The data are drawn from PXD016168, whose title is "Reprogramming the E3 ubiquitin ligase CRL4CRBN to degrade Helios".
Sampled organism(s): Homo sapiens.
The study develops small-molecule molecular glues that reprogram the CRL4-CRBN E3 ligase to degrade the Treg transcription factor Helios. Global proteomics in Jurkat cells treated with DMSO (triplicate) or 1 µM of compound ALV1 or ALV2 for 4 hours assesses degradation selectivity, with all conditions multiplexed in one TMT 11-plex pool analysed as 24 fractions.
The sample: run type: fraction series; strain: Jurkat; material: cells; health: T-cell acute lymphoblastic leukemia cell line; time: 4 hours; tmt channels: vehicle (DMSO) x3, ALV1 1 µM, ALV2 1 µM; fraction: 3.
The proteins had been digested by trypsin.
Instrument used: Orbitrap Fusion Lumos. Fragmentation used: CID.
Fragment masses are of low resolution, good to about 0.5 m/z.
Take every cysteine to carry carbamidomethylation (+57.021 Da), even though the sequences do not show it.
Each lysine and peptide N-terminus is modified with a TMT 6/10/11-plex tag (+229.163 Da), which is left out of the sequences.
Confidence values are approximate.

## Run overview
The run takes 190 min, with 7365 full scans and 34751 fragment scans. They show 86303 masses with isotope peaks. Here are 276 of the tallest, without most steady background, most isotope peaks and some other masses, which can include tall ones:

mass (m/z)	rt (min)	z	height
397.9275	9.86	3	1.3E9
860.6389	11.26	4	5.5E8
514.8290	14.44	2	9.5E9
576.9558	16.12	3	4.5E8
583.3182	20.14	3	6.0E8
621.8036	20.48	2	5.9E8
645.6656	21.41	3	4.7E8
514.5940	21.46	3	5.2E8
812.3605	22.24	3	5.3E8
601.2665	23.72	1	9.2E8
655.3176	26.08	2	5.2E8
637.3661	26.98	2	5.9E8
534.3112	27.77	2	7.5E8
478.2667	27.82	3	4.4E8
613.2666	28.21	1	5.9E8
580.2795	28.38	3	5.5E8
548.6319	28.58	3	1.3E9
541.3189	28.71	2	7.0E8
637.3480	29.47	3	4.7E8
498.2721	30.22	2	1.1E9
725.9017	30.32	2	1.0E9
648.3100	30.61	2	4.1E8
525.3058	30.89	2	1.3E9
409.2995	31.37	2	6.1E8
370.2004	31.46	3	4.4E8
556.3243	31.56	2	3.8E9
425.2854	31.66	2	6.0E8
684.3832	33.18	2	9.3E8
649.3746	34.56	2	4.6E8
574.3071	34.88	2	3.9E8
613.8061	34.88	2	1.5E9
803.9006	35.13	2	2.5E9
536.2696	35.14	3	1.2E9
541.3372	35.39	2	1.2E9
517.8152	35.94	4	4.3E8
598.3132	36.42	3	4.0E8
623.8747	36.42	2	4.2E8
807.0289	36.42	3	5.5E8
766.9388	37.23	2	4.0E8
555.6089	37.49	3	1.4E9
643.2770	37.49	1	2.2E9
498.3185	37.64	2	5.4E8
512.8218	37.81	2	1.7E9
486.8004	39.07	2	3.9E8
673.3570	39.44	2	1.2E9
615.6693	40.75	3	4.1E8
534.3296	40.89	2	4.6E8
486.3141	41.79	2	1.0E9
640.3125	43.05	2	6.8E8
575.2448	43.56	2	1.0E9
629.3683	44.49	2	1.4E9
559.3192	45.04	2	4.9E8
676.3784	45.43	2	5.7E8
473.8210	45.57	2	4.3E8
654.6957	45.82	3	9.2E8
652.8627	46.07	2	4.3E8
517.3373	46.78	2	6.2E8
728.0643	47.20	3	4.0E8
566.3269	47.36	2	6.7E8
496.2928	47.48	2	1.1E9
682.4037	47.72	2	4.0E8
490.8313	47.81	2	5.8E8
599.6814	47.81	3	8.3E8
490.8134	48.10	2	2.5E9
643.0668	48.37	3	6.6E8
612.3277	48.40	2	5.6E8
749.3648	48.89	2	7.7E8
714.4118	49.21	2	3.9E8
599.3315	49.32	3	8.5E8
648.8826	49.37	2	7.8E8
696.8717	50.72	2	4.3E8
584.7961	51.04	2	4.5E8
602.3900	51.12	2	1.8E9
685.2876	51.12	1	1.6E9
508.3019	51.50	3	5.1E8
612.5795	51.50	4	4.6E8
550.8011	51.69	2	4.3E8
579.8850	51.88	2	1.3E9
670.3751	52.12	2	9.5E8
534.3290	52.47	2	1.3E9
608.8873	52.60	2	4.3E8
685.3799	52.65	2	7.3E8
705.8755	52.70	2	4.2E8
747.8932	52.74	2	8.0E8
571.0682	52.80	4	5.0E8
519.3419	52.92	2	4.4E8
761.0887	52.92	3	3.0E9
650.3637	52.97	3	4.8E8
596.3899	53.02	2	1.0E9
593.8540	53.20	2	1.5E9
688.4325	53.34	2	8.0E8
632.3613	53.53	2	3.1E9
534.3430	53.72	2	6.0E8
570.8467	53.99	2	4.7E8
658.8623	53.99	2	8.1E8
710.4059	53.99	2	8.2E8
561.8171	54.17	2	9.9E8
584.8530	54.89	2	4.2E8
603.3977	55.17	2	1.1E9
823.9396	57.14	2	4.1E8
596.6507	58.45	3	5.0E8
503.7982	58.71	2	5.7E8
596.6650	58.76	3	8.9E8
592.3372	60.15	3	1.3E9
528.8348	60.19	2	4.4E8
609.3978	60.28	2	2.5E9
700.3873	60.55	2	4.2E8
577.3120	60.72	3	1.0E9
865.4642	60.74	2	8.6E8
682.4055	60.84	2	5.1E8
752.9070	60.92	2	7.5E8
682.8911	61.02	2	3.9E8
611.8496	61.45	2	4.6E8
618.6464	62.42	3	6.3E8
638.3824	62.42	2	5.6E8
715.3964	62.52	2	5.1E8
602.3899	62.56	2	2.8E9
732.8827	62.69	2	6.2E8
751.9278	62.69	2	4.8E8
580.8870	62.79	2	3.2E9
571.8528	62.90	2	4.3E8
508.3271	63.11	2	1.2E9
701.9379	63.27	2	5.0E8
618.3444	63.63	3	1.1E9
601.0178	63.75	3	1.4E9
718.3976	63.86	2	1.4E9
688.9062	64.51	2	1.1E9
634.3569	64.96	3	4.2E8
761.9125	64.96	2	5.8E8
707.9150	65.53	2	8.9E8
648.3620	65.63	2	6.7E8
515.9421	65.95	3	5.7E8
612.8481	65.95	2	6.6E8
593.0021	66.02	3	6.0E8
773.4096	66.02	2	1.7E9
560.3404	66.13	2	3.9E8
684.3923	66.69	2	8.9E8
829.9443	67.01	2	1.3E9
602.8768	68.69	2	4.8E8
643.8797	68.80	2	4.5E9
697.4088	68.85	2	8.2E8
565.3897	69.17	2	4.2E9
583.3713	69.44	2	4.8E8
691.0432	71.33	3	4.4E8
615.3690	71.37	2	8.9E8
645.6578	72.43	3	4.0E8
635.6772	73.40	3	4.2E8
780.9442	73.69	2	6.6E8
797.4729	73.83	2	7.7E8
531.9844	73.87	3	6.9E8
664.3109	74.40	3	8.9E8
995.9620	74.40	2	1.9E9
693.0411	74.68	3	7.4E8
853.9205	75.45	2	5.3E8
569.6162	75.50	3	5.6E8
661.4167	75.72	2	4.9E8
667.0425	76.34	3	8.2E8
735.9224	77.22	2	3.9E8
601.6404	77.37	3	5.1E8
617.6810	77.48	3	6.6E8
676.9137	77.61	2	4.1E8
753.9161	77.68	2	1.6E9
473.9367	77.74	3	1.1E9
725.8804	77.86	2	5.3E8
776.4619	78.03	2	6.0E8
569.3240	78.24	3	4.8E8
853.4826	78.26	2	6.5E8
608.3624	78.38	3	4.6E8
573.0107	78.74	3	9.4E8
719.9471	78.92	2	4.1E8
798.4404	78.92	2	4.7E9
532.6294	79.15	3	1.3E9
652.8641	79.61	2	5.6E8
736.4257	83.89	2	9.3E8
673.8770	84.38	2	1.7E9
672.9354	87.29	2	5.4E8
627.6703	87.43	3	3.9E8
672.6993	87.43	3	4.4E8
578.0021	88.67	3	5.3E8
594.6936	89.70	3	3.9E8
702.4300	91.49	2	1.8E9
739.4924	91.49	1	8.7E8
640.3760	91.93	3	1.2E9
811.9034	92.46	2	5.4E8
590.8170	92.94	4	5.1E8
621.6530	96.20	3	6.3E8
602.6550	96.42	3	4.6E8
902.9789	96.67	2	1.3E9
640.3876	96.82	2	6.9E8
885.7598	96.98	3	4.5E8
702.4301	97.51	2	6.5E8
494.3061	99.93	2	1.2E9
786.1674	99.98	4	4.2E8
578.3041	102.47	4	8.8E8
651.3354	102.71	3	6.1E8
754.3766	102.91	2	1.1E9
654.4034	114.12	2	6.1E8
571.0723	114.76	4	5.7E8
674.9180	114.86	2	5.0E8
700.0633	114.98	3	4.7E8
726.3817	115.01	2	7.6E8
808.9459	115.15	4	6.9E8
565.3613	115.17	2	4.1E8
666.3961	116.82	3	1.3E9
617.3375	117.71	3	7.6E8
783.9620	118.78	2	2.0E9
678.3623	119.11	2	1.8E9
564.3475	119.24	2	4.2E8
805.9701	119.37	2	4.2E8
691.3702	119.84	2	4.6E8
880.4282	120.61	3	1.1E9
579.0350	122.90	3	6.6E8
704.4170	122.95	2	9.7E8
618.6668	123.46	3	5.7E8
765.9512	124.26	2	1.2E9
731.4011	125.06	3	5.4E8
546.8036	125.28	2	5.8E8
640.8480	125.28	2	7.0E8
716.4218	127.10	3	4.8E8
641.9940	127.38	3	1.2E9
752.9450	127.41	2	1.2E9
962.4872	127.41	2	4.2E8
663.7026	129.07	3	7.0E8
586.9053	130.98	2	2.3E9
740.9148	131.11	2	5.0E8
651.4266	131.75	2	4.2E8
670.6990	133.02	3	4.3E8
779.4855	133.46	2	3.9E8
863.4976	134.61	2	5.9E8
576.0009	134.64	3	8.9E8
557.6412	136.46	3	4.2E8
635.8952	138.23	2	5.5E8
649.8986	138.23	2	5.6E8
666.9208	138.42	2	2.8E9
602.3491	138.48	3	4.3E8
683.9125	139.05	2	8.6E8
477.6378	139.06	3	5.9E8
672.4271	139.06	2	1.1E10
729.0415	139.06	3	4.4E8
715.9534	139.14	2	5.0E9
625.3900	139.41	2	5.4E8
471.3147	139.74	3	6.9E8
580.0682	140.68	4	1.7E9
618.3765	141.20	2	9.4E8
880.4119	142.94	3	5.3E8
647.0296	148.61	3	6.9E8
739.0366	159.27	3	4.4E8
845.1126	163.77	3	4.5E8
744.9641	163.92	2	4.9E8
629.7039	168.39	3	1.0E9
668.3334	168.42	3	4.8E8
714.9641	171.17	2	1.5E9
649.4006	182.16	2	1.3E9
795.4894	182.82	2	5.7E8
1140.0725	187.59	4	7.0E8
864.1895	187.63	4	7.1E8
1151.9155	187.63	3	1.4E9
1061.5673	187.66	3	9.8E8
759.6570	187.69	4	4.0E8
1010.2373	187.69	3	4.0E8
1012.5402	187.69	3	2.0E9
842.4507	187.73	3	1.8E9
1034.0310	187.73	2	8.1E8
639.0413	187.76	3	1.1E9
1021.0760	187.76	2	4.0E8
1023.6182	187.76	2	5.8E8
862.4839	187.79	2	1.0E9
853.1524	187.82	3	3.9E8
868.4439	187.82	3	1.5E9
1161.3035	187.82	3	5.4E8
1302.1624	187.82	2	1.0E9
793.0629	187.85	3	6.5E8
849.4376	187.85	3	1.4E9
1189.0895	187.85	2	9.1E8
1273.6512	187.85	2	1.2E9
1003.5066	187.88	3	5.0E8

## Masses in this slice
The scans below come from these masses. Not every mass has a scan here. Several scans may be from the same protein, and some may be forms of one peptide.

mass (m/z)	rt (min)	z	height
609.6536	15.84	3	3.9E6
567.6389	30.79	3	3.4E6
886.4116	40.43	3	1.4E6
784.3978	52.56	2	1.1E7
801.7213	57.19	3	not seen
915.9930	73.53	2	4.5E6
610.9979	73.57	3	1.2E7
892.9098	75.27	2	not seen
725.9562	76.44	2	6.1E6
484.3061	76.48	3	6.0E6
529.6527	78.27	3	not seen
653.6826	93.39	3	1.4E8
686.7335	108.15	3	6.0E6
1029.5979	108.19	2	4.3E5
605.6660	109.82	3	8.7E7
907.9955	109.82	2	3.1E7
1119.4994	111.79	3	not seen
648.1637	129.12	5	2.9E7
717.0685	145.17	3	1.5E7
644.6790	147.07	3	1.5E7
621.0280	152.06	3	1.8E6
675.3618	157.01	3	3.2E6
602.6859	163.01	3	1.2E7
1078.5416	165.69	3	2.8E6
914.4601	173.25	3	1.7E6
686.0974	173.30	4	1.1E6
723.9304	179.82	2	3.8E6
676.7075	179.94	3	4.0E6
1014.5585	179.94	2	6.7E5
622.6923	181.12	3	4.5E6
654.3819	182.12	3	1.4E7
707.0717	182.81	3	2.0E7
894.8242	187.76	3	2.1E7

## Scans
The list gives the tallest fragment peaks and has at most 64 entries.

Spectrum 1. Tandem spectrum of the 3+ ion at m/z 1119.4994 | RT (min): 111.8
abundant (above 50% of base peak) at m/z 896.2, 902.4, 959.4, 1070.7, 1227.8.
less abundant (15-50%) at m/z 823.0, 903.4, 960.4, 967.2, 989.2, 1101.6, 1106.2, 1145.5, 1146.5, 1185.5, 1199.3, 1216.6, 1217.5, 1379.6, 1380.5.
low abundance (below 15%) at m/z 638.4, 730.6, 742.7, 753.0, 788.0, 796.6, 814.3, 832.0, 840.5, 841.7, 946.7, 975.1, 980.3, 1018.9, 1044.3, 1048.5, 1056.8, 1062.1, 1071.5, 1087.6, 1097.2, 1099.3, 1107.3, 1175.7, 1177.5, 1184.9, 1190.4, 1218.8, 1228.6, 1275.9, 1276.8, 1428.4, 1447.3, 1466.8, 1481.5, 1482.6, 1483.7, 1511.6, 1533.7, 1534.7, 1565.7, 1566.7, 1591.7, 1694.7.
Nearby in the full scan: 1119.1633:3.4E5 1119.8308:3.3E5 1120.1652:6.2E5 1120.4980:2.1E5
Candidate: GLTCESCHTTQSAQWYAWGPPNMQCR with an M+1 precursor - good, 95%
Identified fragments:
m/z 638.4: b9²⁺
m/z 753.0: b11²⁺
m/z 796.6: b12²⁺
m/z 823.0: b13-H2O²⁺
m/z 832.0: b13²⁺
m/z 896.2: b14²⁺
m/z 902.4: y7
m/z 903.4: y7+i
m/z 959.4: y8
m/z 960.4: y8+i
m/z 989.2: b15²⁺
m/z 1070.7: b16²⁺
m/z 1097.2: b17-H2O²⁺
m/z 1106.2: b17²⁺
m/z 1145.5: y9
m/z 1146.5: y9+i
m/z 1199.3: b18²⁺
m/z 1216.6: y10
m/z 1217.5: y10+i
m/z 1227.8: b19²⁺
m/z 1379.6: y11
m/z 1380.5: y11+i
m/z 1428.4: y23²⁺
m/z 1447.3: b23²⁺
m/z 1565.7: y12
m/z 1566.7: y12+i
m/z 1591.7: b12

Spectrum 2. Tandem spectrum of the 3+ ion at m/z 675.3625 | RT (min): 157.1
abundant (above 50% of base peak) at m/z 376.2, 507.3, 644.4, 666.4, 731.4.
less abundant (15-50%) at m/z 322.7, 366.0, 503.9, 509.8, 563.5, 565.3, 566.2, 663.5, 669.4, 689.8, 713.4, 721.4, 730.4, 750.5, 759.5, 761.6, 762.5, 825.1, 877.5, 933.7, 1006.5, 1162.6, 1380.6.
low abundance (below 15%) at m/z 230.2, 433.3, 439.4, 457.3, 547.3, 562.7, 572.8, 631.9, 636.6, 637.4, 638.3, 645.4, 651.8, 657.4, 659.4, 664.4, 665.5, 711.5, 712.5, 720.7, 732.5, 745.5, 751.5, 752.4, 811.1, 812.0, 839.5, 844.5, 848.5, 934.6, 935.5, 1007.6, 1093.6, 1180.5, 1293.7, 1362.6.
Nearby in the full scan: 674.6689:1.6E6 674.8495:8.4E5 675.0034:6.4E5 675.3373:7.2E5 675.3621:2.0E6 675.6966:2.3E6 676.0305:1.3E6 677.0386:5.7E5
Candidate: VQSWFESSLSHMK - firm, 99%
Identified fragments:
m/z 322.7: y3²⁺
m/z 376.2: y1
m/z 439.4: b2-H2O or b5²⁺
m/z 457.3: b2
m/z 503.9: b6²⁺
m/z 507.3: y2
m/z 509.8: y7²⁺
m/z 547.3: b7²⁺
m/z 644.4: y3
m/z 645.4: y3+i
m/z 669.4: prec-H2O³⁺
m/z 713.4: y4-H2O or b4-NH3
m/z 730.4: b4
m/z 731.4: y4
m/z 732.5: y4+i
m/z 750.5: b11-H2O²⁺
m/z 759.5: b11²⁺
m/z 825.1: b12²⁺
m/z 844.5: y5
m/z 848.5: y12²⁺
m/z 877.5: b5
m/z 1006.5: b6
m/z 1007.6: b6+i
m/z 1093.6: b7
m/z 1162.6: b8-H2O
m/z 1180.5: b8
m/z 1293.7: b9
m/z 1362.6: b10-H2O
m/z 1380.6: b10

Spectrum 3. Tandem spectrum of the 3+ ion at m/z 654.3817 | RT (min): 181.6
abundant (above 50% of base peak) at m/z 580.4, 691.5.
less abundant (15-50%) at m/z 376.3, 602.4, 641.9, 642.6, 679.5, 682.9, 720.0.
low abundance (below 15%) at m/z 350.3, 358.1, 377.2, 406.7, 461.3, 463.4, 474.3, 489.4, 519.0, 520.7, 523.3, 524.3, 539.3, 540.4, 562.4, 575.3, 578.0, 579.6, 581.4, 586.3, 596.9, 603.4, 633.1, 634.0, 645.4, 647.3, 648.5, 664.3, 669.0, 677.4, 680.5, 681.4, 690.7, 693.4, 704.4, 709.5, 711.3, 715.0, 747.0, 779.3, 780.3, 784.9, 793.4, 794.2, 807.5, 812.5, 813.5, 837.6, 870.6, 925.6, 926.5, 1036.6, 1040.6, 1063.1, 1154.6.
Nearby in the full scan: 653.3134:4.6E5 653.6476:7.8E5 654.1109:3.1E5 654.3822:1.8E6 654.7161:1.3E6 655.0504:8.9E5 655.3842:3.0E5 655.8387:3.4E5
Candidate: MLQPLLDNQVGFK - firm, 99%
Identified fragments:
m/z 376.3: y1
m/z 377.2: y1+i
m/z 463.4: b6²⁺
m/z 523.3: y2
m/z 524.3: y2+i
m/z 562.4: y3-H2O
m/z 578.0: b8²⁺
m/z 580.4: y3
m/z 581.4: y3+i
m/z 602.4: b3
m/z 603.4: b3+i
m/z 633.1: b9-H2O²⁺
m/z 641.9: b9²⁺
m/z 648.5: prec-H2O³⁺
m/z 679.5: y4
m/z 682.9: b10-H2O²⁺ or b10-NH3²⁺
m/z 691.5: b10²⁺
m/z 720.0: b11²⁺
m/z 793.4: b12²⁺
m/z 812.5: b5
m/z 813.5: b5+i
m/z 925.6: b6
m/z 926.5: b6+i
m/z 1036.6: y7
m/z 1040.6: b7

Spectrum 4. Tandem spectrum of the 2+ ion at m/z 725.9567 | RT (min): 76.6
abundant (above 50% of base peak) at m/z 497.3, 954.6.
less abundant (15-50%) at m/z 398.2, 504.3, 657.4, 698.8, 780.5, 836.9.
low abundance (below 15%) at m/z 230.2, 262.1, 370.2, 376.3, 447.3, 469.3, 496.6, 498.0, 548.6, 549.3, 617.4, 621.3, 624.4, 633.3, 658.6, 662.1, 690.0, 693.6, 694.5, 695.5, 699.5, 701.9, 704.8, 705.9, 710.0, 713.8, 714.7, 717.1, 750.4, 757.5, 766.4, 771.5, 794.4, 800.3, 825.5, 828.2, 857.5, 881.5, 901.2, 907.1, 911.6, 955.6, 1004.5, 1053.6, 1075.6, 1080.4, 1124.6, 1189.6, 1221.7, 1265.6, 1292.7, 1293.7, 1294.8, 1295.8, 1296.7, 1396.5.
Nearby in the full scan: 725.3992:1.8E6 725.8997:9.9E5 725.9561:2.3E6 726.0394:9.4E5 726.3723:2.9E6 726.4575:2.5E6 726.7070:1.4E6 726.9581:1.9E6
Candidate: PAVPEAPIAK - firm, 99%
Identified fragments:
m/z 370.2: a2
m/z 376.3: y1
m/z 398.2: b2
m/z 447.3: y2
m/z 469.3: a3
m/z 497.3: b3
m/z 657.4: y4
m/z 658.6: y4+i
m/z 695.5: a5
m/z 717.1: prec-H2O²⁺
m/z 794.4: b6
m/z 857.5: y6
m/z 954.6: y7
m/z 955.6: y7+i
m/z 1004.5: b8
m/z 1053.6: y8
m/z 1075.6: b9
m/z 1124.6: y9

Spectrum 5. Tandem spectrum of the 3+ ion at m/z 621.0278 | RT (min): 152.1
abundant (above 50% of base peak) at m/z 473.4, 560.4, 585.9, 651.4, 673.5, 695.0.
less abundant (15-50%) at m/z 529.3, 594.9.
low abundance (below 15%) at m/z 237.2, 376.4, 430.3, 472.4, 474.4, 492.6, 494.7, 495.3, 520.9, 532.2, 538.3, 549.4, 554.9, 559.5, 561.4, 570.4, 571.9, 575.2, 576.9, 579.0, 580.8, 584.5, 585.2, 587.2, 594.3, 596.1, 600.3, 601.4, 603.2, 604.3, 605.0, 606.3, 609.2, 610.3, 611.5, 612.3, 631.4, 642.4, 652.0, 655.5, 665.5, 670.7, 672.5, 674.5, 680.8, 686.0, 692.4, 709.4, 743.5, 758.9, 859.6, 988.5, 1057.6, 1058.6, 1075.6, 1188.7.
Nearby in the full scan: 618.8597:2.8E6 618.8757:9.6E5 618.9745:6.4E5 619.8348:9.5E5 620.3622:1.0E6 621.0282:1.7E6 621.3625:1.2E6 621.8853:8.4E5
Candidate: NLESSVESIISPK - firm, 99%
Identified fragments:
m/z 376.4: y1
m/z 430.3: b6²⁺
m/z 473.4: y2
m/z 474.4: y2+i
m/z 494.7: b7²⁺
m/z 529.3: b8-H2O²⁺
m/z 538.3: b8²⁺
m/z 560.4: y3
m/z 561.4: y3+i
m/z 585.9: b9-H2O²⁺ or y9-H2O²⁺
m/z 594.9: y9²⁺ or b9²⁺
m/z 642.4: b10-H2O²⁺
m/z 651.4: b10²⁺
m/z 673.5: y4
m/z 674.5: y4+i
m/z 686.0: b11-H2O²⁺
m/z 695.0: b11²⁺
m/z 859.6: b6
m/z 988.5: b7
m/z 1057.6: b8-H2O
m/z 1058.6: b8-H2O+i
m/z 1075.6: b8

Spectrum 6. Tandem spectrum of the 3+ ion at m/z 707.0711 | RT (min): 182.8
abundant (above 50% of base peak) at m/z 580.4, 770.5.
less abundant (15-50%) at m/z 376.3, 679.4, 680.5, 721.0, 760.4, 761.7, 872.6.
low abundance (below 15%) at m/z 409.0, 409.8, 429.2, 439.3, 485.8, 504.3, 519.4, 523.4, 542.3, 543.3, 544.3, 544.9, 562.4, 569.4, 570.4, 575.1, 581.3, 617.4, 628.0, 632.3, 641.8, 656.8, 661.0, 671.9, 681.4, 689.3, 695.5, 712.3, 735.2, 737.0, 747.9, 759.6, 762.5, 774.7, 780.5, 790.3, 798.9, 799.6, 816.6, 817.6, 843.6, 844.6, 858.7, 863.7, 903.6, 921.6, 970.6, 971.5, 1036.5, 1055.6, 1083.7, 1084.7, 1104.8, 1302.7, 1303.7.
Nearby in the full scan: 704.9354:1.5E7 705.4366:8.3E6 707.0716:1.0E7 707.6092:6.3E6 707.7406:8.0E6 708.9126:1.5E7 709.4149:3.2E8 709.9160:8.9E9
Relative to scan 3, the neutral mass is about 158.07 Da heavier. Shared peaks include that scan's y1, y2, y3, y4 and y7. Shifted by that mass, divided by the ion's charge: scan 3's b3 to 760.4 (b5 here), b5 to 970.6 (b7 here), b6 to 1083.7 (b8 here), b6²⁺ to 542.3 (b8²⁺ here), b9²⁺ to 721.0 (b11²⁺ here).
Candidate: SAMLQPLLDNQVGFK - firm, 99%
Identified fragments:
m/z 376.3: y1
m/z 485.8: b7²⁺
m/z 523.4: y2
m/z 542.3: b8²⁺
m/z 562.4: y3-H2O
m/z 580.4: y3
m/z 581.3: y3+i
m/z 632.3: b4
m/z 679.4: y4
m/z 721.0: b11²⁺
m/z 760.4: b5
m/z 761.7: b12-H2O²⁺
m/z 770.5: b12²⁺
m/z 798.9: b13²⁺
m/z 872.6: b14²⁺
m/z 903.6: y6-H2O
m/z 921.6: y6
m/z 970.6: b7
m/z 971.5: b7+i
m/z 1036.5: y7
m/z 1083.7: b8
m/z 1084.7: b8+i

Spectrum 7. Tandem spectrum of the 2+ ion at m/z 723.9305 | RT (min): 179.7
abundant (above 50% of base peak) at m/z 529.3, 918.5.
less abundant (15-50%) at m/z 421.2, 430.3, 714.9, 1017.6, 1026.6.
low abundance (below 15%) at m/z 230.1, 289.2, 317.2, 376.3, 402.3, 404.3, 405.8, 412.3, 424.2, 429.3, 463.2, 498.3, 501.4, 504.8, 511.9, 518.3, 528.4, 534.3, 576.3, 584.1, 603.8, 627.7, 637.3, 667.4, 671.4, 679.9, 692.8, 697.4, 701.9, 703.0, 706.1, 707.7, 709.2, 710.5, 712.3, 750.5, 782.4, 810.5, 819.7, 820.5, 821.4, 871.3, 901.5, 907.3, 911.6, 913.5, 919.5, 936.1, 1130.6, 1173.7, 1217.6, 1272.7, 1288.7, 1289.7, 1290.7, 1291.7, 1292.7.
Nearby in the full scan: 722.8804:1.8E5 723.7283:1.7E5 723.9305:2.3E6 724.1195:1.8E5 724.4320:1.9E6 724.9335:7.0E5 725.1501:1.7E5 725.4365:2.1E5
Candidate: SLVPALTDFVR - firm, 99%
Identified fragments:
m/z 289.2: a1
m/z 317.2: b1
m/z 402.3: a2
m/z 404.3: y3-NH3
m/z 412.3: b2-H2O
m/z 421.2: y3
m/z 430.3: b2
m/z 501.4: a3
m/z 518.3: y4-H2O
m/z 529.3: b3
m/z 637.3: y5
m/z 697.4: b5
m/z 714.9: prec-H2O²⁺
m/z 750.5: y6
m/z 810.5: b6
m/z 901.5: y8-NH3
m/z 911.6: b7
m/z 918.5: y8
m/z 919.5: y8+i
m/z 1017.6: y9
m/z 1026.6: b8
m/z 1130.6: y10
m/z 1173.7: b9
m/z 1272.7: b10

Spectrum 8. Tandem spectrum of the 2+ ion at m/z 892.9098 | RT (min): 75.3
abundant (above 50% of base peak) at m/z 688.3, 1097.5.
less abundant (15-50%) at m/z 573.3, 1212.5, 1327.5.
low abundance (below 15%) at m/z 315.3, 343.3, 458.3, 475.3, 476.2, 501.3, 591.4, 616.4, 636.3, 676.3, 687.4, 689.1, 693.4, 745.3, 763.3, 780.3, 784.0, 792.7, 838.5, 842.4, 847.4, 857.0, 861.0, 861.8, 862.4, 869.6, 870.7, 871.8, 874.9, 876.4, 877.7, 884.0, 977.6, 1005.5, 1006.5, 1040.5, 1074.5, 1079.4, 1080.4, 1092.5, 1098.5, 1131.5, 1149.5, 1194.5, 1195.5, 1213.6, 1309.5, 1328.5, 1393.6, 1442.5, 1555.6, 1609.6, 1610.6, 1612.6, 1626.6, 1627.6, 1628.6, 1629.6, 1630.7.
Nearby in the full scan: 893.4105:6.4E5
Candidate: LDDDGPYSGPFCGR - firm, 99%
Identified fragments:
m/z 315.3: a1
m/z 343.3: b1
m/z 458.3: b2
m/z 573.3: b3
m/z 636.3: y5
m/z 688.3: b4
m/z 693.4: y6
m/z 745.3: b5
m/z 780.3: y7
m/z 842.4: b6
m/z 884.0: prec-H2O²⁺
m/z 1005.5: b7
m/z 1006.5: b7+i
m/z 1040.5: y9
m/z 1074.5: b8-H2O
m/z 1079.4: y10-H2O
m/z 1092.5: b8
m/z 1097.5: y10
m/z 1098.5: y10+i
m/z 1149.5: b9
m/z 1212.5: y11
m/z 1213.6: y11+i
m/z 1309.5: y12-H2O
m/z 1327.5: y12
m/z 1328.5: y12+i
m/z 1393.6: b11
m/z 1442.5: y13

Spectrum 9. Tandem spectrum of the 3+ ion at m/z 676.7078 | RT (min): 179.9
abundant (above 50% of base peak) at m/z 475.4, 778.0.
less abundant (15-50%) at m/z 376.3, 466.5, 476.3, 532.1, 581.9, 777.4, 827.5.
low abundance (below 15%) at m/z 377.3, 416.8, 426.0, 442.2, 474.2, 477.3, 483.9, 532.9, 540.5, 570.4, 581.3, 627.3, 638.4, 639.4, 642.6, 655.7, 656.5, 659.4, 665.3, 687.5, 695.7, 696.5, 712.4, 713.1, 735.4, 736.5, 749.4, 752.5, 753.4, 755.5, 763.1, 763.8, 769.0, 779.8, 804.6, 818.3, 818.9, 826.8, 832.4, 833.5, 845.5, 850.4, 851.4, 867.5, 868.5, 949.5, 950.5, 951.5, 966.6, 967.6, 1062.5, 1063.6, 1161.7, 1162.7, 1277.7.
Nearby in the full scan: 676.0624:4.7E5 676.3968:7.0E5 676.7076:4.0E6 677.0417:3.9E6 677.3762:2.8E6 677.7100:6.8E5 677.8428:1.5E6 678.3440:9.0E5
Candidate: EN(deam)GAFTVLVDNYVK - good, 95%
Identified fragments:
m/z 376.3: y1
m/z 377.3: y1+i
m/z 466.5: b7-H2O²⁺
m/z 475.4: y2
m/z 476.3: y2+i
m/z 532.1: b8²⁺
m/z 540.5: y7²⁺
m/z 581.3: b9²⁺
m/z 638.4: y3
m/z 639.4: y3+i
m/z 749.4: b5
m/z 752.5: y4
m/z 753.4: y4+i
m/z 777.4: b12²⁺
m/z 778.0: y12²⁺
m/z 850.4: b6
m/z 867.5: y5
m/z 949.5: b7
m/z 966.6: y6
m/z 967.6: y6+i
m/z 1062.5: b8
m/z 1161.7: b9

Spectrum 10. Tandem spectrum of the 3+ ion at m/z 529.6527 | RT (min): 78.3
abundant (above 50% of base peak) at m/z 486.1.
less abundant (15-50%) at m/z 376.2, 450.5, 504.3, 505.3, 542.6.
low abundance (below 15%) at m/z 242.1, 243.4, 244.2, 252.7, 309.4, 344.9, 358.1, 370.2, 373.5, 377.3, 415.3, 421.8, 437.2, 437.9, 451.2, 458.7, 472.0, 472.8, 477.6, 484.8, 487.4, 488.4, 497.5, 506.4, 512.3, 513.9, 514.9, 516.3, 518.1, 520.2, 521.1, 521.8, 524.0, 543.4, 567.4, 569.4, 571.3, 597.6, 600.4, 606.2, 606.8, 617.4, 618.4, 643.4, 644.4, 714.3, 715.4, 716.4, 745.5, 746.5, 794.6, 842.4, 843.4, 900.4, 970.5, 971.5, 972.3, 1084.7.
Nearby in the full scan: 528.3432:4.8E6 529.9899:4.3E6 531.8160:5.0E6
Candidate: WVQAQGALQK - firm, 99%
Identified fragments:
m/z 252.7: y2²⁺
m/z 309.4: y3²⁺
m/z 373.5: y5²⁺
m/z 376.2: y1
m/z 377.3: y1+i
m/z 421.8: b5²⁺
m/z 437.2: y6²⁺
m/z 450.5: b6²⁺
m/z 486.1: b7²⁺
m/z 504.3: y2
m/z 524.0: prec-H2O³⁺
m/z 542.6: b8²⁺
m/z 617.4: y3
m/z 643.4: b3
m/z 714.3: b4
m/z 745.5: y5
m/z 842.4: b5
m/z 970.5: b7

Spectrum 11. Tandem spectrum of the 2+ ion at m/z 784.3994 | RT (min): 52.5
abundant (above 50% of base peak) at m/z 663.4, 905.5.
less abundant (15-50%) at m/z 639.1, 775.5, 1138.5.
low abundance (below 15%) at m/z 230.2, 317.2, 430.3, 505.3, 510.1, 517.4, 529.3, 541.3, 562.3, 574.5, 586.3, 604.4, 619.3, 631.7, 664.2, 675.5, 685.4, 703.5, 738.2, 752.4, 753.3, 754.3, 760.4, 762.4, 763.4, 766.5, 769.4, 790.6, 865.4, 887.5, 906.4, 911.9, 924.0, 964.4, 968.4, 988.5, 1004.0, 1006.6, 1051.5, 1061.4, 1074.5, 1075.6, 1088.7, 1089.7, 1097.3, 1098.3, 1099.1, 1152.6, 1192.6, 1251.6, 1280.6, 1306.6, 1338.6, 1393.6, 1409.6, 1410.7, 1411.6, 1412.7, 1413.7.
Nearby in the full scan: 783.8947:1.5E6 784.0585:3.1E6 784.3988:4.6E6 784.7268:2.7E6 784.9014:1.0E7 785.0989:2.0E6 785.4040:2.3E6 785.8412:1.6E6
Candidate: SLSSVSDTWNSR - firm, 99%
Identified fragments:
m/z 317.2: b1
m/z 430.3: b2
m/z 517.4: b3
m/z 562.3: y4
m/z 586.3: b4-H2O
m/z 604.4: b4
m/z 663.4: y5
m/z 664.2: y5+i
m/z 675.5: a5
m/z 685.4: b5-H2O
m/z 703.5: b5
m/z 760.4: y6-H2O
m/z 762.4: a6
m/z 775.5: prec-H2O²⁺
m/z 790.6: b6
m/z 865.4: y7
m/z 887.5: b7-H2O
m/z 905.5: b7
m/z 906.4: b7+i
m/z 964.4: y8
m/z 988.5: b8-H2O
m/z 1006.6: b8
m/z 1051.5: y9
m/z 1138.5: y10
m/z 1192.6: b9
m/z 1251.6: y11
m/z 1306.6: b10
m/z 1393.6: b11

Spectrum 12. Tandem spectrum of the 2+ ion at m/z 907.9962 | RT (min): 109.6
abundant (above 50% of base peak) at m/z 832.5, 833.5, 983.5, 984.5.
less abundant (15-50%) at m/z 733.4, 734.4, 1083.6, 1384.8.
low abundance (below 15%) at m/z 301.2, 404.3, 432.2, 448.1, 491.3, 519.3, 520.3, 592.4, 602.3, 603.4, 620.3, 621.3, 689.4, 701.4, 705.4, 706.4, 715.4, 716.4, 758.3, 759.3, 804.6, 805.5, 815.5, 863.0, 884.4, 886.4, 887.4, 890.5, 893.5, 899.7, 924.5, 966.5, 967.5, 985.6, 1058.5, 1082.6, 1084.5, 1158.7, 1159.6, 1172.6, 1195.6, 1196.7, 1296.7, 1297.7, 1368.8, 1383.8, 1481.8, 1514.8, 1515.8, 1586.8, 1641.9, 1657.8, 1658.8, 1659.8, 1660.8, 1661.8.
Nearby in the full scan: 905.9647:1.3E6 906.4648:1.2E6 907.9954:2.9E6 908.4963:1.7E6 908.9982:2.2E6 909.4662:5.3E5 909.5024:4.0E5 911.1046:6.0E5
Candidate: AMSTLVPQGGPVLCR - firm, 99%
Identified fragments:
m/z 301.2: b1
m/z 404.3: a2
m/z 432.2: b2
m/z 448.1: y3
m/z 491.3: a3
m/z 519.3: b3
m/z 592.4: a4
m/z 602.3: b4-H2O
m/z 603.4: b4-H2O+i
m/z 620.3: b4
m/z 701.4: y6
m/z 705.4: a5
m/z 715.4: b5-H2O
m/z 733.4: b5
m/z 734.4: b5+i
m/z 758.3: y7
m/z 804.6: a6
m/z 832.5: b6
m/z 886.4: y8
m/z 966.5: y9-NH3
m/z 983.5: y9
m/z 1082.6: y10
m/z 1195.6: y11
m/z 1296.7: y12
m/z 1383.8: y13
m/z 1514.8: y14

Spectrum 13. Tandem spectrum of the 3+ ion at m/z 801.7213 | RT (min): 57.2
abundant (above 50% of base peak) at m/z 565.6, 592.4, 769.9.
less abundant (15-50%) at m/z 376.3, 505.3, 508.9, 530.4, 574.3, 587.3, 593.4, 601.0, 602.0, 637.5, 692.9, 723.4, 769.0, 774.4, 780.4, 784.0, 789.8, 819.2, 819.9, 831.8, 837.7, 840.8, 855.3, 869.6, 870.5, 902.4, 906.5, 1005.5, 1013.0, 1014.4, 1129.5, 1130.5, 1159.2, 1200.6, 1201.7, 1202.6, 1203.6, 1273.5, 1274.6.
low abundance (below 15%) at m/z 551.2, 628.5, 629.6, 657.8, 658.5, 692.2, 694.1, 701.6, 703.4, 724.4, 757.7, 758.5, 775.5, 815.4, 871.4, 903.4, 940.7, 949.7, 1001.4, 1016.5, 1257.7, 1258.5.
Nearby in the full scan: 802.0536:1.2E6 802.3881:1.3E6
Candidate: ESQEAQNIAGGSMM(ox)MSEK with an M+1 precursor - good, 90% / ESQEAQNIAGGSM(ox)MMSEK with an M+1 precursor - speculative, 5%
Identified fragments (best match):
m/z 376.3: y1
m/z 505.3: y2
m/z 508.9: b7²⁺
m/z 574.3: b3
m/z 592.4: y3
m/z 593.4: y3+i
m/z 601.0: b9²⁺
m/z 602.0: y9²⁺
m/z 629.6: b10²⁺
m/z 637.5: y10²⁺
m/z 657.8: b11²⁺
m/z 701.6: b12²⁺
m/z 703.4: b4
m/z 723.4: y4
m/z 724.4: y4+i
m/z 774.4: b5
m/z 775.5: b5+i
m/z 815.4: y13²⁺
m/z 840.8: b14²⁺
m/z 902.4: b6
m/z 903.4: b6+i
m/z 949.7: b16²⁺
m/z 1001.4: y6
m/z 1016.5: b7
m/z 1129.5: b8
m/z 1200.6: b9
m/z 1257.7: b10
m/z 1273.5: y10

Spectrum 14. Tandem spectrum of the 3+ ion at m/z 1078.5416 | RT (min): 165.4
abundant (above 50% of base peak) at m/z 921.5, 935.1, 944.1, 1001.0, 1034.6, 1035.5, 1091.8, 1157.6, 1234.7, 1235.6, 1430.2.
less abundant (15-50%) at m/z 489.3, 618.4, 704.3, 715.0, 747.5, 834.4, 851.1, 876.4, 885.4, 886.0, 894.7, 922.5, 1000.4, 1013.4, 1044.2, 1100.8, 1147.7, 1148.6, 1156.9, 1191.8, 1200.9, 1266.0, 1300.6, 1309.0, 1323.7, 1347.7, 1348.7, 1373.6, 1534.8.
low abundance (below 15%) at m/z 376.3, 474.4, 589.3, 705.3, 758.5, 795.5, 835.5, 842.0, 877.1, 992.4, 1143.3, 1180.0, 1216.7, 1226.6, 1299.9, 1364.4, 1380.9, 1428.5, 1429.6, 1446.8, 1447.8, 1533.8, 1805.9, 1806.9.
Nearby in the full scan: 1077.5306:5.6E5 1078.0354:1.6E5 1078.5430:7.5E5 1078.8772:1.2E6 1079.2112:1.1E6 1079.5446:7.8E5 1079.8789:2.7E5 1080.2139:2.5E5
Candidate: EDDDGDHSSLQSGQSVISLLSSEELK - firm, 99%
Identified fragments:
m/z 376.3: y1
m/z 474.4: b2
m/z 489.3: y2
m/z 589.3: b3
m/z 618.4: y3
m/z 704.3: b4
m/z 705.3: b4+i
m/z 715.0: b11²⁺
m/z 747.5: y4
m/z 758.5: b12²⁺
m/z 834.4: y5
m/z 835.5: y5+i
m/z 842.0: b14-H2O²⁺
m/z 851.1: b14²⁺
m/z 876.4: b6
m/z 885.4: b15-H2O²⁺
m/z 894.7: b15²⁺ or y15-H2O²⁺
m/z 921.5: y6
m/z 922.5: y6+i
m/z 935.1: b16-H2O²⁺
m/z 944.1: b16²⁺
m/z 1000.4: b17²⁺
m/z 1013.4: b7
m/z 1034.6: y7
m/z 1044.2: b18²⁺
m/z 1100.8: b19²⁺
m/z 1147.7: y8
m/z 1157.6: b20²⁺
m/z 1180.0: y20²⁺
m/z 1200.9: b21²⁺
m/z 1216.7: y9-H2O
m/z 1234.7: y9
m/z 1235.6: y9+i
m/z 1266.0: y22²⁺
m/z 1300.6: b10
m/z 1309.0: b23²⁺
m/z 1323.7: y23²⁺
m/z 1347.7: y10
m/z 1348.7: y10+i
m/z 1373.6: b24²⁺
m/z 1380.9: y24²⁺
m/z 1428.5: b11
m/z 1430.2: b25²⁺
m/z 1446.8: y11
m/z 1447.8: y11+i
m/z 1533.8: y12
m/z 1534.8: y12+i
m/z 1805.9: y15
m/z 1806.9: y15+i

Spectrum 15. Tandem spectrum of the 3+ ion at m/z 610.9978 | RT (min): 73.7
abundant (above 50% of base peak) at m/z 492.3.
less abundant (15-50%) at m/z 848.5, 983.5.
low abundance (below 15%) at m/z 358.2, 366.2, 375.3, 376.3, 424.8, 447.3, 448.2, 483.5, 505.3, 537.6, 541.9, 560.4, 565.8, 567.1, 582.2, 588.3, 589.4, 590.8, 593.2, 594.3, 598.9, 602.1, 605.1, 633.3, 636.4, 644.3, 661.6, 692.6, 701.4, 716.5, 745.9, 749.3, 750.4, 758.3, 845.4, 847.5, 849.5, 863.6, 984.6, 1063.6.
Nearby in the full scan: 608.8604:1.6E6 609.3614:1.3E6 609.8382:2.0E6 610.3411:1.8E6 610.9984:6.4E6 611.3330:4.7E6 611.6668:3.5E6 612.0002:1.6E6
Compared with scan 12, the neutral mass is about 15.99 Da heavier. Recurring here: scan 12's y6, y7 and y9. Moved by the same mass: scan 12's b5 to 749.3, b6 to 848.5.
Candidate: AM(ox)STLVPQGGPVLCR - firm, 99%
Identified fragments:
m/z 375.3: b5²⁺
m/z 424.8: b6²⁺
m/z 492.3: y9²⁺
m/z 541.9: y10²⁺
m/z 565.8: b9²⁺
m/z 594.3: b10²⁺
m/z 644.3: y5
m/z 701.4: y6
m/z 749.3: b5
m/z 750.4: b5+i
m/z 758.3: y7
m/z 848.5: b6
m/z 849.5: b6+i
m/z 983.5: y9
m/z 984.6: y9+i

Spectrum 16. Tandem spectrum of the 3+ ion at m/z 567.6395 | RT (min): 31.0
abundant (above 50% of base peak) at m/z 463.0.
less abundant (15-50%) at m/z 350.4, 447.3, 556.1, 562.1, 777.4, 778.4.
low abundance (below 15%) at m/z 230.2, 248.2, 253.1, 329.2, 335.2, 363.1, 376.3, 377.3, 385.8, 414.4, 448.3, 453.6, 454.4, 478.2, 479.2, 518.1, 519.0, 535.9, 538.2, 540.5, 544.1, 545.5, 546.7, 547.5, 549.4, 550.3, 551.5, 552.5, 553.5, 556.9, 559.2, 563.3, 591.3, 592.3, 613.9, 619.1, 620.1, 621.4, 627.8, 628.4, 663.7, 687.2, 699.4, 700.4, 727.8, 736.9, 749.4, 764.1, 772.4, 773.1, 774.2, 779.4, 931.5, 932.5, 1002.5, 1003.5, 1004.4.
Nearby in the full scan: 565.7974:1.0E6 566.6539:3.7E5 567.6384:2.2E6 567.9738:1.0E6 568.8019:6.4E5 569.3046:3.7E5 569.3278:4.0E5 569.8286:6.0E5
Candidate: VFN(deam)GEPGAHDAK - firm, 98%
Identified fragments:
m/z 329.2: b1
m/z 350.4: y4²⁺
m/z 376.3: y1
m/z 377.3: y1+i
m/z 414.4: y6²⁺
m/z 447.3: y2
m/z 463.0: y7²⁺
m/z 556.1: y9²⁺
m/z 591.3: b3
m/z 627.8: b10²⁺
m/z 699.4: y4
m/z 749.4: a5
m/z 777.4: b5
m/z 931.5: b7
m/z 1002.5: b8

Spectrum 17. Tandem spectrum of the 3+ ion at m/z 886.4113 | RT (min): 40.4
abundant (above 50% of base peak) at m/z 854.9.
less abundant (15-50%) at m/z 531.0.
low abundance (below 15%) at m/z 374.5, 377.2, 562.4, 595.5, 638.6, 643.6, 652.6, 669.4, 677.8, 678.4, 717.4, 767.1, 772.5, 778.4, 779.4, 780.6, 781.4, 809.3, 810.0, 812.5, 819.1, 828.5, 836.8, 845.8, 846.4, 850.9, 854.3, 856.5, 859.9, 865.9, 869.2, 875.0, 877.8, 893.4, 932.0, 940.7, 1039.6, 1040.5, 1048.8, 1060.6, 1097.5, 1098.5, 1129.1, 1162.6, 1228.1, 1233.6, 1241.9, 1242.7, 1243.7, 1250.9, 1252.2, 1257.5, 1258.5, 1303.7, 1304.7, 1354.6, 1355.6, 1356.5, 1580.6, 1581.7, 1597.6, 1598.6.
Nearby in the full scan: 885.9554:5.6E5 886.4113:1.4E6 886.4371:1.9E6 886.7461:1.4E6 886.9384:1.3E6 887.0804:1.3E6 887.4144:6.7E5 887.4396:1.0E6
Candidate: CKPTDENPCGFDSECLNR - firm, 99%
Identified fragments:
m/z 531.0: b5²⁺
m/z 595.5: b6²⁺
m/z 652.6: b7²⁺
m/z 677.8: y11²⁺
m/z 778.4: y6
m/z 940.7: b12²⁺
m/z 1097.5: y9
m/z 1098.5: y9+i
m/z 1257.5: y10
m/z 1303.7: b7
m/z 1304.7: b7+i
m/z 1354.6: y11
m/z 1597.6: y13

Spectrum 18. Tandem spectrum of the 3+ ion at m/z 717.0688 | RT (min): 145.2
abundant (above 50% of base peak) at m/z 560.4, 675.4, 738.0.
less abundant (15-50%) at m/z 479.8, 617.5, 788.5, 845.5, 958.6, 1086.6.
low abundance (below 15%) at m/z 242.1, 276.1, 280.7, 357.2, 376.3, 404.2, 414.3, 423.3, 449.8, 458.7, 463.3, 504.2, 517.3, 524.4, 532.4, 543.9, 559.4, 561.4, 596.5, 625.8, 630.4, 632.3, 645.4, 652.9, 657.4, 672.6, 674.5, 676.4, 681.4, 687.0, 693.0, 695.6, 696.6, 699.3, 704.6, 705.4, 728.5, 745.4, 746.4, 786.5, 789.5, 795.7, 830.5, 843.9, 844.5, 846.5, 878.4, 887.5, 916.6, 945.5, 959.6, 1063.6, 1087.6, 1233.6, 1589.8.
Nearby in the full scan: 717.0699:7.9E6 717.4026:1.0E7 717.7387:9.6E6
Candidate: NSDVTVLQFQIDPSK - firm, 99%
Identified fragments:
m/z 280.7: y3²⁺
m/z 376.3: y1
m/z 414.3: b2-NH3
m/z 463.3: y2
m/z 479.8: b7²⁺
m/z 532.4: y7²⁺
m/z 543.9: b8²⁺
m/z 560.4: y3
m/z 561.4: y3+i
m/z 596.5: y8²⁺
m/z 617.5: b9²⁺
m/z 645.4: b4
m/z 652.9: y9²⁺
m/z 675.4: y4
m/z 676.4: y4+i
m/z 681.4: b10²⁺
m/z 738.0: b11²⁺
m/z 788.5: y5
m/z 789.5: y5+i
m/z 795.7: b12²⁺
m/z 843.9: b13²⁺
m/z 845.5: b6
m/z 846.5: b6+i
m/z 887.5: b14²⁺
m/z 916.6: y6
m/z 958.6: b7
m/z 959.6: b7+i
m/z 1063.6: y7
m/z 1086.6: b8
m/z 1087.6: b8+i
m/z 1233.6: b9
m/z 1589.8: b12

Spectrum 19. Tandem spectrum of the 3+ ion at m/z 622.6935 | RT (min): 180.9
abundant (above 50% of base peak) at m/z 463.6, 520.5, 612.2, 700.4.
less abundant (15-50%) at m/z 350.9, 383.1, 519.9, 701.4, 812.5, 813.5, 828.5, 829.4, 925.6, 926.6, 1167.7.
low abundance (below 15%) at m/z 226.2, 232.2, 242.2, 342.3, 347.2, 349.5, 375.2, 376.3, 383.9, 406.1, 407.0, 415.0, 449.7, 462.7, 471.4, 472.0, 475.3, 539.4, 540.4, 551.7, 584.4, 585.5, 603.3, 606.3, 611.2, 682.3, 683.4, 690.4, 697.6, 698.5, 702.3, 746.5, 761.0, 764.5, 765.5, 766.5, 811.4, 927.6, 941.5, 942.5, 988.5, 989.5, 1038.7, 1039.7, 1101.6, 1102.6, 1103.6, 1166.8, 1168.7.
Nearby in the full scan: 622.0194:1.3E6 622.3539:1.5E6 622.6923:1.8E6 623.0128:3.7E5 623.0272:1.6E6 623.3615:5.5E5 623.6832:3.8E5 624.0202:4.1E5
Candidate: QLLLDILQPQQN(deam)GR - good, 90% / QLLLDILQPQQ(deam)NGR - speculative, 10%
Identified fragments (best match):
m/z 232.2: y2
m/z 347.2: y3
m/z 350.9: y6²⁺
m/z 415.0: y7²⁺
m/z 463.6: b6²⁺
m/z 475.3: y4
m/z 519.9: b7²⁺
m/z 584.4: b3
m/z 603.3: y5
m/z 683.4: y6-NH3
m/z 697.6: b4
m/z 700.4: y6
m/z 701.4: y6+i
m/z 811.4: y7-NH3
m/z 812.5: b5
m/z 828.5: y7
m/z 925.6: b6
m/z 941.5: y8
m/z 1038.7: b7
m/z 1166.8: b8

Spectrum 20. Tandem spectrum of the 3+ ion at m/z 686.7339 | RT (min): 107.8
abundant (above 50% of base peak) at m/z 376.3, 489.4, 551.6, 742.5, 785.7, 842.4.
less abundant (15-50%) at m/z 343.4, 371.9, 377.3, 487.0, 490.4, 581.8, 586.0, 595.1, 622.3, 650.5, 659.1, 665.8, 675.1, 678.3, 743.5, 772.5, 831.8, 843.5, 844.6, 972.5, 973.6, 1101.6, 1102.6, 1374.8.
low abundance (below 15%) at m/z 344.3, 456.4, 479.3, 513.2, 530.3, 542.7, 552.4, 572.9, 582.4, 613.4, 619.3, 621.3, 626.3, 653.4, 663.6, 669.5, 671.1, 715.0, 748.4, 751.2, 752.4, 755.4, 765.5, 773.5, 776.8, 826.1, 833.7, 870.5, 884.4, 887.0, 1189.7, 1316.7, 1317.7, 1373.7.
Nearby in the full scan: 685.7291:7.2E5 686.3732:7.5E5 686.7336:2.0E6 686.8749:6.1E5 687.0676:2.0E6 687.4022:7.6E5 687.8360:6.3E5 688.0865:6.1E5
Candidate: LLSTQAEESQGPVLK - firm, 99%
Identified fragments:
m/z 343.4: b1 or y4²⁺
m/z 371.9: y5²⁺
m/z 376.3: y1
m/z 377.3: y1+i
m/z 456.4: b2
m/z 479.3: y7²⁺
m/z 487.0: b7²⁺
m/z 489.4: y2
m/z 551.6: b8²⁺
m/z 586.0: b9-H2O²⁺
m/z 595.1: b9²⁺
m/z 659.1: b10²⁺
m/z 678.3: b11-H2O²⁺
m/z 742.5: y5
m/z 755.4: b5-NH3
m/z 772.5: b5
m/z 773.5: b5+i
m/z 785.7: b13²⁺
m/z 842.4: b14²⁺
m/z 870.5: y6
m/z 972.5: b7
m/z 1101.6: b8
m/z 1316.7: b10
m/z 1373.7: b11

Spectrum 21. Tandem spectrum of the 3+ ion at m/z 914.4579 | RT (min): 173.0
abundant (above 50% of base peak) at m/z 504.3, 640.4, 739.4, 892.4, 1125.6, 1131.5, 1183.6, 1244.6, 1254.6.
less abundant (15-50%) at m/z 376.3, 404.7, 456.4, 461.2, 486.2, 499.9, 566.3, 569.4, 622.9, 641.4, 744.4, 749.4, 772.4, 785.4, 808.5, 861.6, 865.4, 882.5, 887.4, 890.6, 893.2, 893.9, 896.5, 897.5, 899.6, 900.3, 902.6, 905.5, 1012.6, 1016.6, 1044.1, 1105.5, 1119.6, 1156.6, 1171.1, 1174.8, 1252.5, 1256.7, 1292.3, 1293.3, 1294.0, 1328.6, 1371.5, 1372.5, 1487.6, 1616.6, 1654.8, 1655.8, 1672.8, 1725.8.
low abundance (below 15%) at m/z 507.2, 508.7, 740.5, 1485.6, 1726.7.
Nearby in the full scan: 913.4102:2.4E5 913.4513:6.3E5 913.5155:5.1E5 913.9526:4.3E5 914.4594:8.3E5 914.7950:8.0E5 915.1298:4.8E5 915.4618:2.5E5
Candidate: GNPAAVCLLENELDEDMHQK - firm, 99%
Identified fragments:
m/z 376.3: y1
m/z 504.3: y2
m/z 508.7: y6²⁺
m/z 566.3: y7²⁺
m/z 569.4: b4
m/z 622.9: y8²⁺
m/z 640.4: b5
m/z 739.4: b6
m/z 740.5: b6+i
m/z 744.4: y10²⁺
m/z 749.4: b12²⁺
m/z 772.4: y4
m/z 865.4: y12²⁺
m/z 887.4: y5
m/z 899.6: b7
m/z 1012.6: b8
m/z 1016.6: y6
m/z 1119.6: b18²⁺
m/z 1125.6: b9
m/z 1131.5: y7
m/z 1171.1: y18²⁺
m/z 1183.6: b19²⁺
m/z 1244.6: y8
m/z 1254.6: b10
m/z 1487.6: y10
m/z 1616.6: y11
m/z 1725.8: b14
m/z 1726.7: b14+i

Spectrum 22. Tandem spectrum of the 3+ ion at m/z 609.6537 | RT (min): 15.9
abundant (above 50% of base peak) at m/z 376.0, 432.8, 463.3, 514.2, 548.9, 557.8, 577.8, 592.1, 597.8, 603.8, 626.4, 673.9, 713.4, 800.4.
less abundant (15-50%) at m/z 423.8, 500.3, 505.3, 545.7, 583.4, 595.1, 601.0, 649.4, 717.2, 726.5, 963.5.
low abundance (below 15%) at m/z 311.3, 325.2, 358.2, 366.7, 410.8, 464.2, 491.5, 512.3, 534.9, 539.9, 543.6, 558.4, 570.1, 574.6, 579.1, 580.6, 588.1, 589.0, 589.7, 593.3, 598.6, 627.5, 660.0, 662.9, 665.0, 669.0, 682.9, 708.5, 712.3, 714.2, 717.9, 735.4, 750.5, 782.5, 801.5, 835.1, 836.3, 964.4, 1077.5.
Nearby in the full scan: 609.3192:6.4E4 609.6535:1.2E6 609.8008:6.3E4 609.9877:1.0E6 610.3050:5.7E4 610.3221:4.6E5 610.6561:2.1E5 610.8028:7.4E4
Candidate: QPGHTNYSSYSK - firm, 99%
Identified fragments:
m/z 325.2: b4²⁺
m/z 358.2: b1
m/z 376.0: b5²⁺
m/z 423.8: b6-H2O²⁺
m/z 432.8: b6²⁺
m/z 463.3: y2
m/z 464.2: y2+i
m/z 505.3: b7-H2O²⁺
m/z 512.3: b3
m/z 514.2: b7²⁺
m/z 548.9: b8-H2O²⁺
m/z 557.8: b8²⁺
m/z 603.8: prec-H2O³⁺
m/z 626.4: y3
m/z 627.5: y3+i
m/z 649.4: b4
m/z 673.9: b10-H2O²⁺
m/z 682.9: b10²⁺
m/z 713.4: y4
m/z 714.2: y4+i
m/z 726.5: b11²⁺ or y11-H2O²⁺
m/z 735.4: y11²⁺
m/z 750.5: b5
m/z 782.5: y5-H2O
m/z 800.4: y5
m/z 801.5: y5+i
m/z 963.5: y6
m/z 964.4: y6+i
m/z 1077.5: y7

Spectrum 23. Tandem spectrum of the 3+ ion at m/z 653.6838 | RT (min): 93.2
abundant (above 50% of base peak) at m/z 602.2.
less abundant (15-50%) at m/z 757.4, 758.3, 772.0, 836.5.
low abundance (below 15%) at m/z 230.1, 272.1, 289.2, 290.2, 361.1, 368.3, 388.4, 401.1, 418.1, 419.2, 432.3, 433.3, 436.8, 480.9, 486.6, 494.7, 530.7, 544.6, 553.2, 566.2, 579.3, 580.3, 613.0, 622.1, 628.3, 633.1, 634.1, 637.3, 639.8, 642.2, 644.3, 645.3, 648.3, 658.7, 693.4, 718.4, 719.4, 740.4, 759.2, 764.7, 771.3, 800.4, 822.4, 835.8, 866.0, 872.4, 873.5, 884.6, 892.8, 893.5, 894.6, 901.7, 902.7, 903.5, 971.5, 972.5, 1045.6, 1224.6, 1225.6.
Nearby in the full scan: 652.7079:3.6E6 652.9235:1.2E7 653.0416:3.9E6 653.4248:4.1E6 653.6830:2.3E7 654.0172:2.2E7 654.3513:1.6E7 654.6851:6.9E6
Candidate: MAFRPGVVDLPEENR - firm, 99%
Identified fragments:
m/z 272.1: y2-NH3
m/z 289.2: y2
m/z 368.3: b4²⁺
m/z 418.1: y3
m/z 419.2: y3+i
m/z 432.3: b2
m/z 544.6: b8²⁺
m/z 579.3: b3
m/z 602.2: b9²⁺
m/z 644.3: y5
m/z 645.3: y5+i
m/z 718.4: b4-NH3
m/z 757.4: y6
m/z 872.4: y7
m/z 971.5: y8
m/z 1224.6: y11

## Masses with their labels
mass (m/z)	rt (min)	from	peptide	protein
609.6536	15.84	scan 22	QPGHTNYSSYSK	RAI1
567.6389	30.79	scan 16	VFN(deam)GEPGAHDAK	NSD2
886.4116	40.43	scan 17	CKPTDENPCGFDSECLNR	NSD2
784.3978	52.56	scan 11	SLSSVSDTWNSR	MACF1
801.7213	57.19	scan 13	ESQEAQNIAGGSMM(ox)MSEK with an M+1 precursor (site uncertain)	MACF1
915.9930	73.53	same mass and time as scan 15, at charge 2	AM(ox)STLVPQGGPVLCR	MTA2
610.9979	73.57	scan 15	AM(ox)STLVPQGGPVLCR	MTA2
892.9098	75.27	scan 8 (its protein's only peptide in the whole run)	LDDDGPYSGPFCGR	SAMSN1 (rests on one peptide)
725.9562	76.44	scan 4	PAVPEAPIAK	RAI1
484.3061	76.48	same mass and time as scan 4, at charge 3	PAVPEAPIAK	RAI1
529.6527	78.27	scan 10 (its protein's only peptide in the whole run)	WVQAQGALQK	HAUS5 (rests on one peptide)
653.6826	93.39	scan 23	MAFRPGVVDLPEENR	RAD21
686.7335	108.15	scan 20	LLSTQAEESQGPVLK	IL16
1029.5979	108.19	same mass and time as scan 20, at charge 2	LLSTQAEESQGPVLK	IL16
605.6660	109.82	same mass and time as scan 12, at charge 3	AMSTLVPQGGPVLCR	MTA2
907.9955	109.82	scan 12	AMSTLVPQGGPVLCR	MTA2
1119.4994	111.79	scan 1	GLTCESCHTTQSAQWYAWGPPNMQCR with an M+1 precursor	MTA2
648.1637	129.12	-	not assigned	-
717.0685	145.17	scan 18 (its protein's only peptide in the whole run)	NSDVTVLQFQIDPSK	ZFP64 (or a close relative) (rests on one peptide)
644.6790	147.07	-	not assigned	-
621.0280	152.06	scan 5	NLESSVESIISPK	RAD21
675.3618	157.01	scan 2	VQSWFESSLSHMK	RAI1
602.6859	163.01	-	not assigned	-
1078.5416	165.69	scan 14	EDDDGDHSSLQSGQSVISLLSSEELK	IL16
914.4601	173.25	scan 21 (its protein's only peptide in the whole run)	GNPAAVCLLENELDEDMHQK	PBLD (rests on one peptide)
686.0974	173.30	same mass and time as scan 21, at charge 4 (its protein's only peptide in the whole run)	GNPAAVCLLENELDEDMHQK	PBLD (rests on one peptide)
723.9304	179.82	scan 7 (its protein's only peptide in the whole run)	SLVPALTDFVR	CUTA (rests on one peptide)
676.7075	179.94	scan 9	EN(deam)GAFTVLVDNYVK	IARS1
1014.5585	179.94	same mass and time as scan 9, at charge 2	EN(deam)GAFTVLVDNYVK	IARS1
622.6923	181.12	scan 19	QLLLDILQPQQN(deam)GR (site uncertain)	PHKB
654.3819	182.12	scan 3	MLQPLLDNQVGFK	PSMB1
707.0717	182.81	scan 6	SAMLQPLLDNQVGFK	PSMB1
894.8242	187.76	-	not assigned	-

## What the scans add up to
- Scans 1, 12 and 15: 2 peptides of Metastasis-associated protein MTA2 (MTA2, O94776). These scans cover residues 248-262 and 364-389 of its 668 residues.
- Scans 2, 4 and 22: 3 peptides of Retinoic acid-induced protein 1 (RAI1, Q7Z5J4). These scans cover residues 938-950, 979-988 and 1525-1536 of its 1906 residues.
- Scans 3 and 6: 2 peptides of Proteasome subunit beta type-1 (PSMB1, P20618). These scans cover residues 170-184 of its 241 residues.
- Scans 5 and 23: 2 peptides of Double-strand-break repair protein rad21 homolog (RAD21, O60216). These scans cover residues 36-48 and 87-101 of its 631 residues.
- Scans 11 and 13: 2 peptides of Microtubule-actin cross-linking factor 1, isoforms 1/2/3/4/5 (MACF1, Q9UPN3). These scans cover residues 2247-2264 and 3459-3470 of its 7388 residues.
- Scans 14 and 20: 2 peptides of Pro-interleukin-16 (IL16, Q14005). These scans cover residues 944-958 and 1066-1091 of its 1332 residues.
- Scans 16 and 17: 2 peptides of Histone-lysine N-methyltransferase NSD2 (NSD2, O96028). These scans cover residues 86-97 and 1018-1035 of its 1365 residues.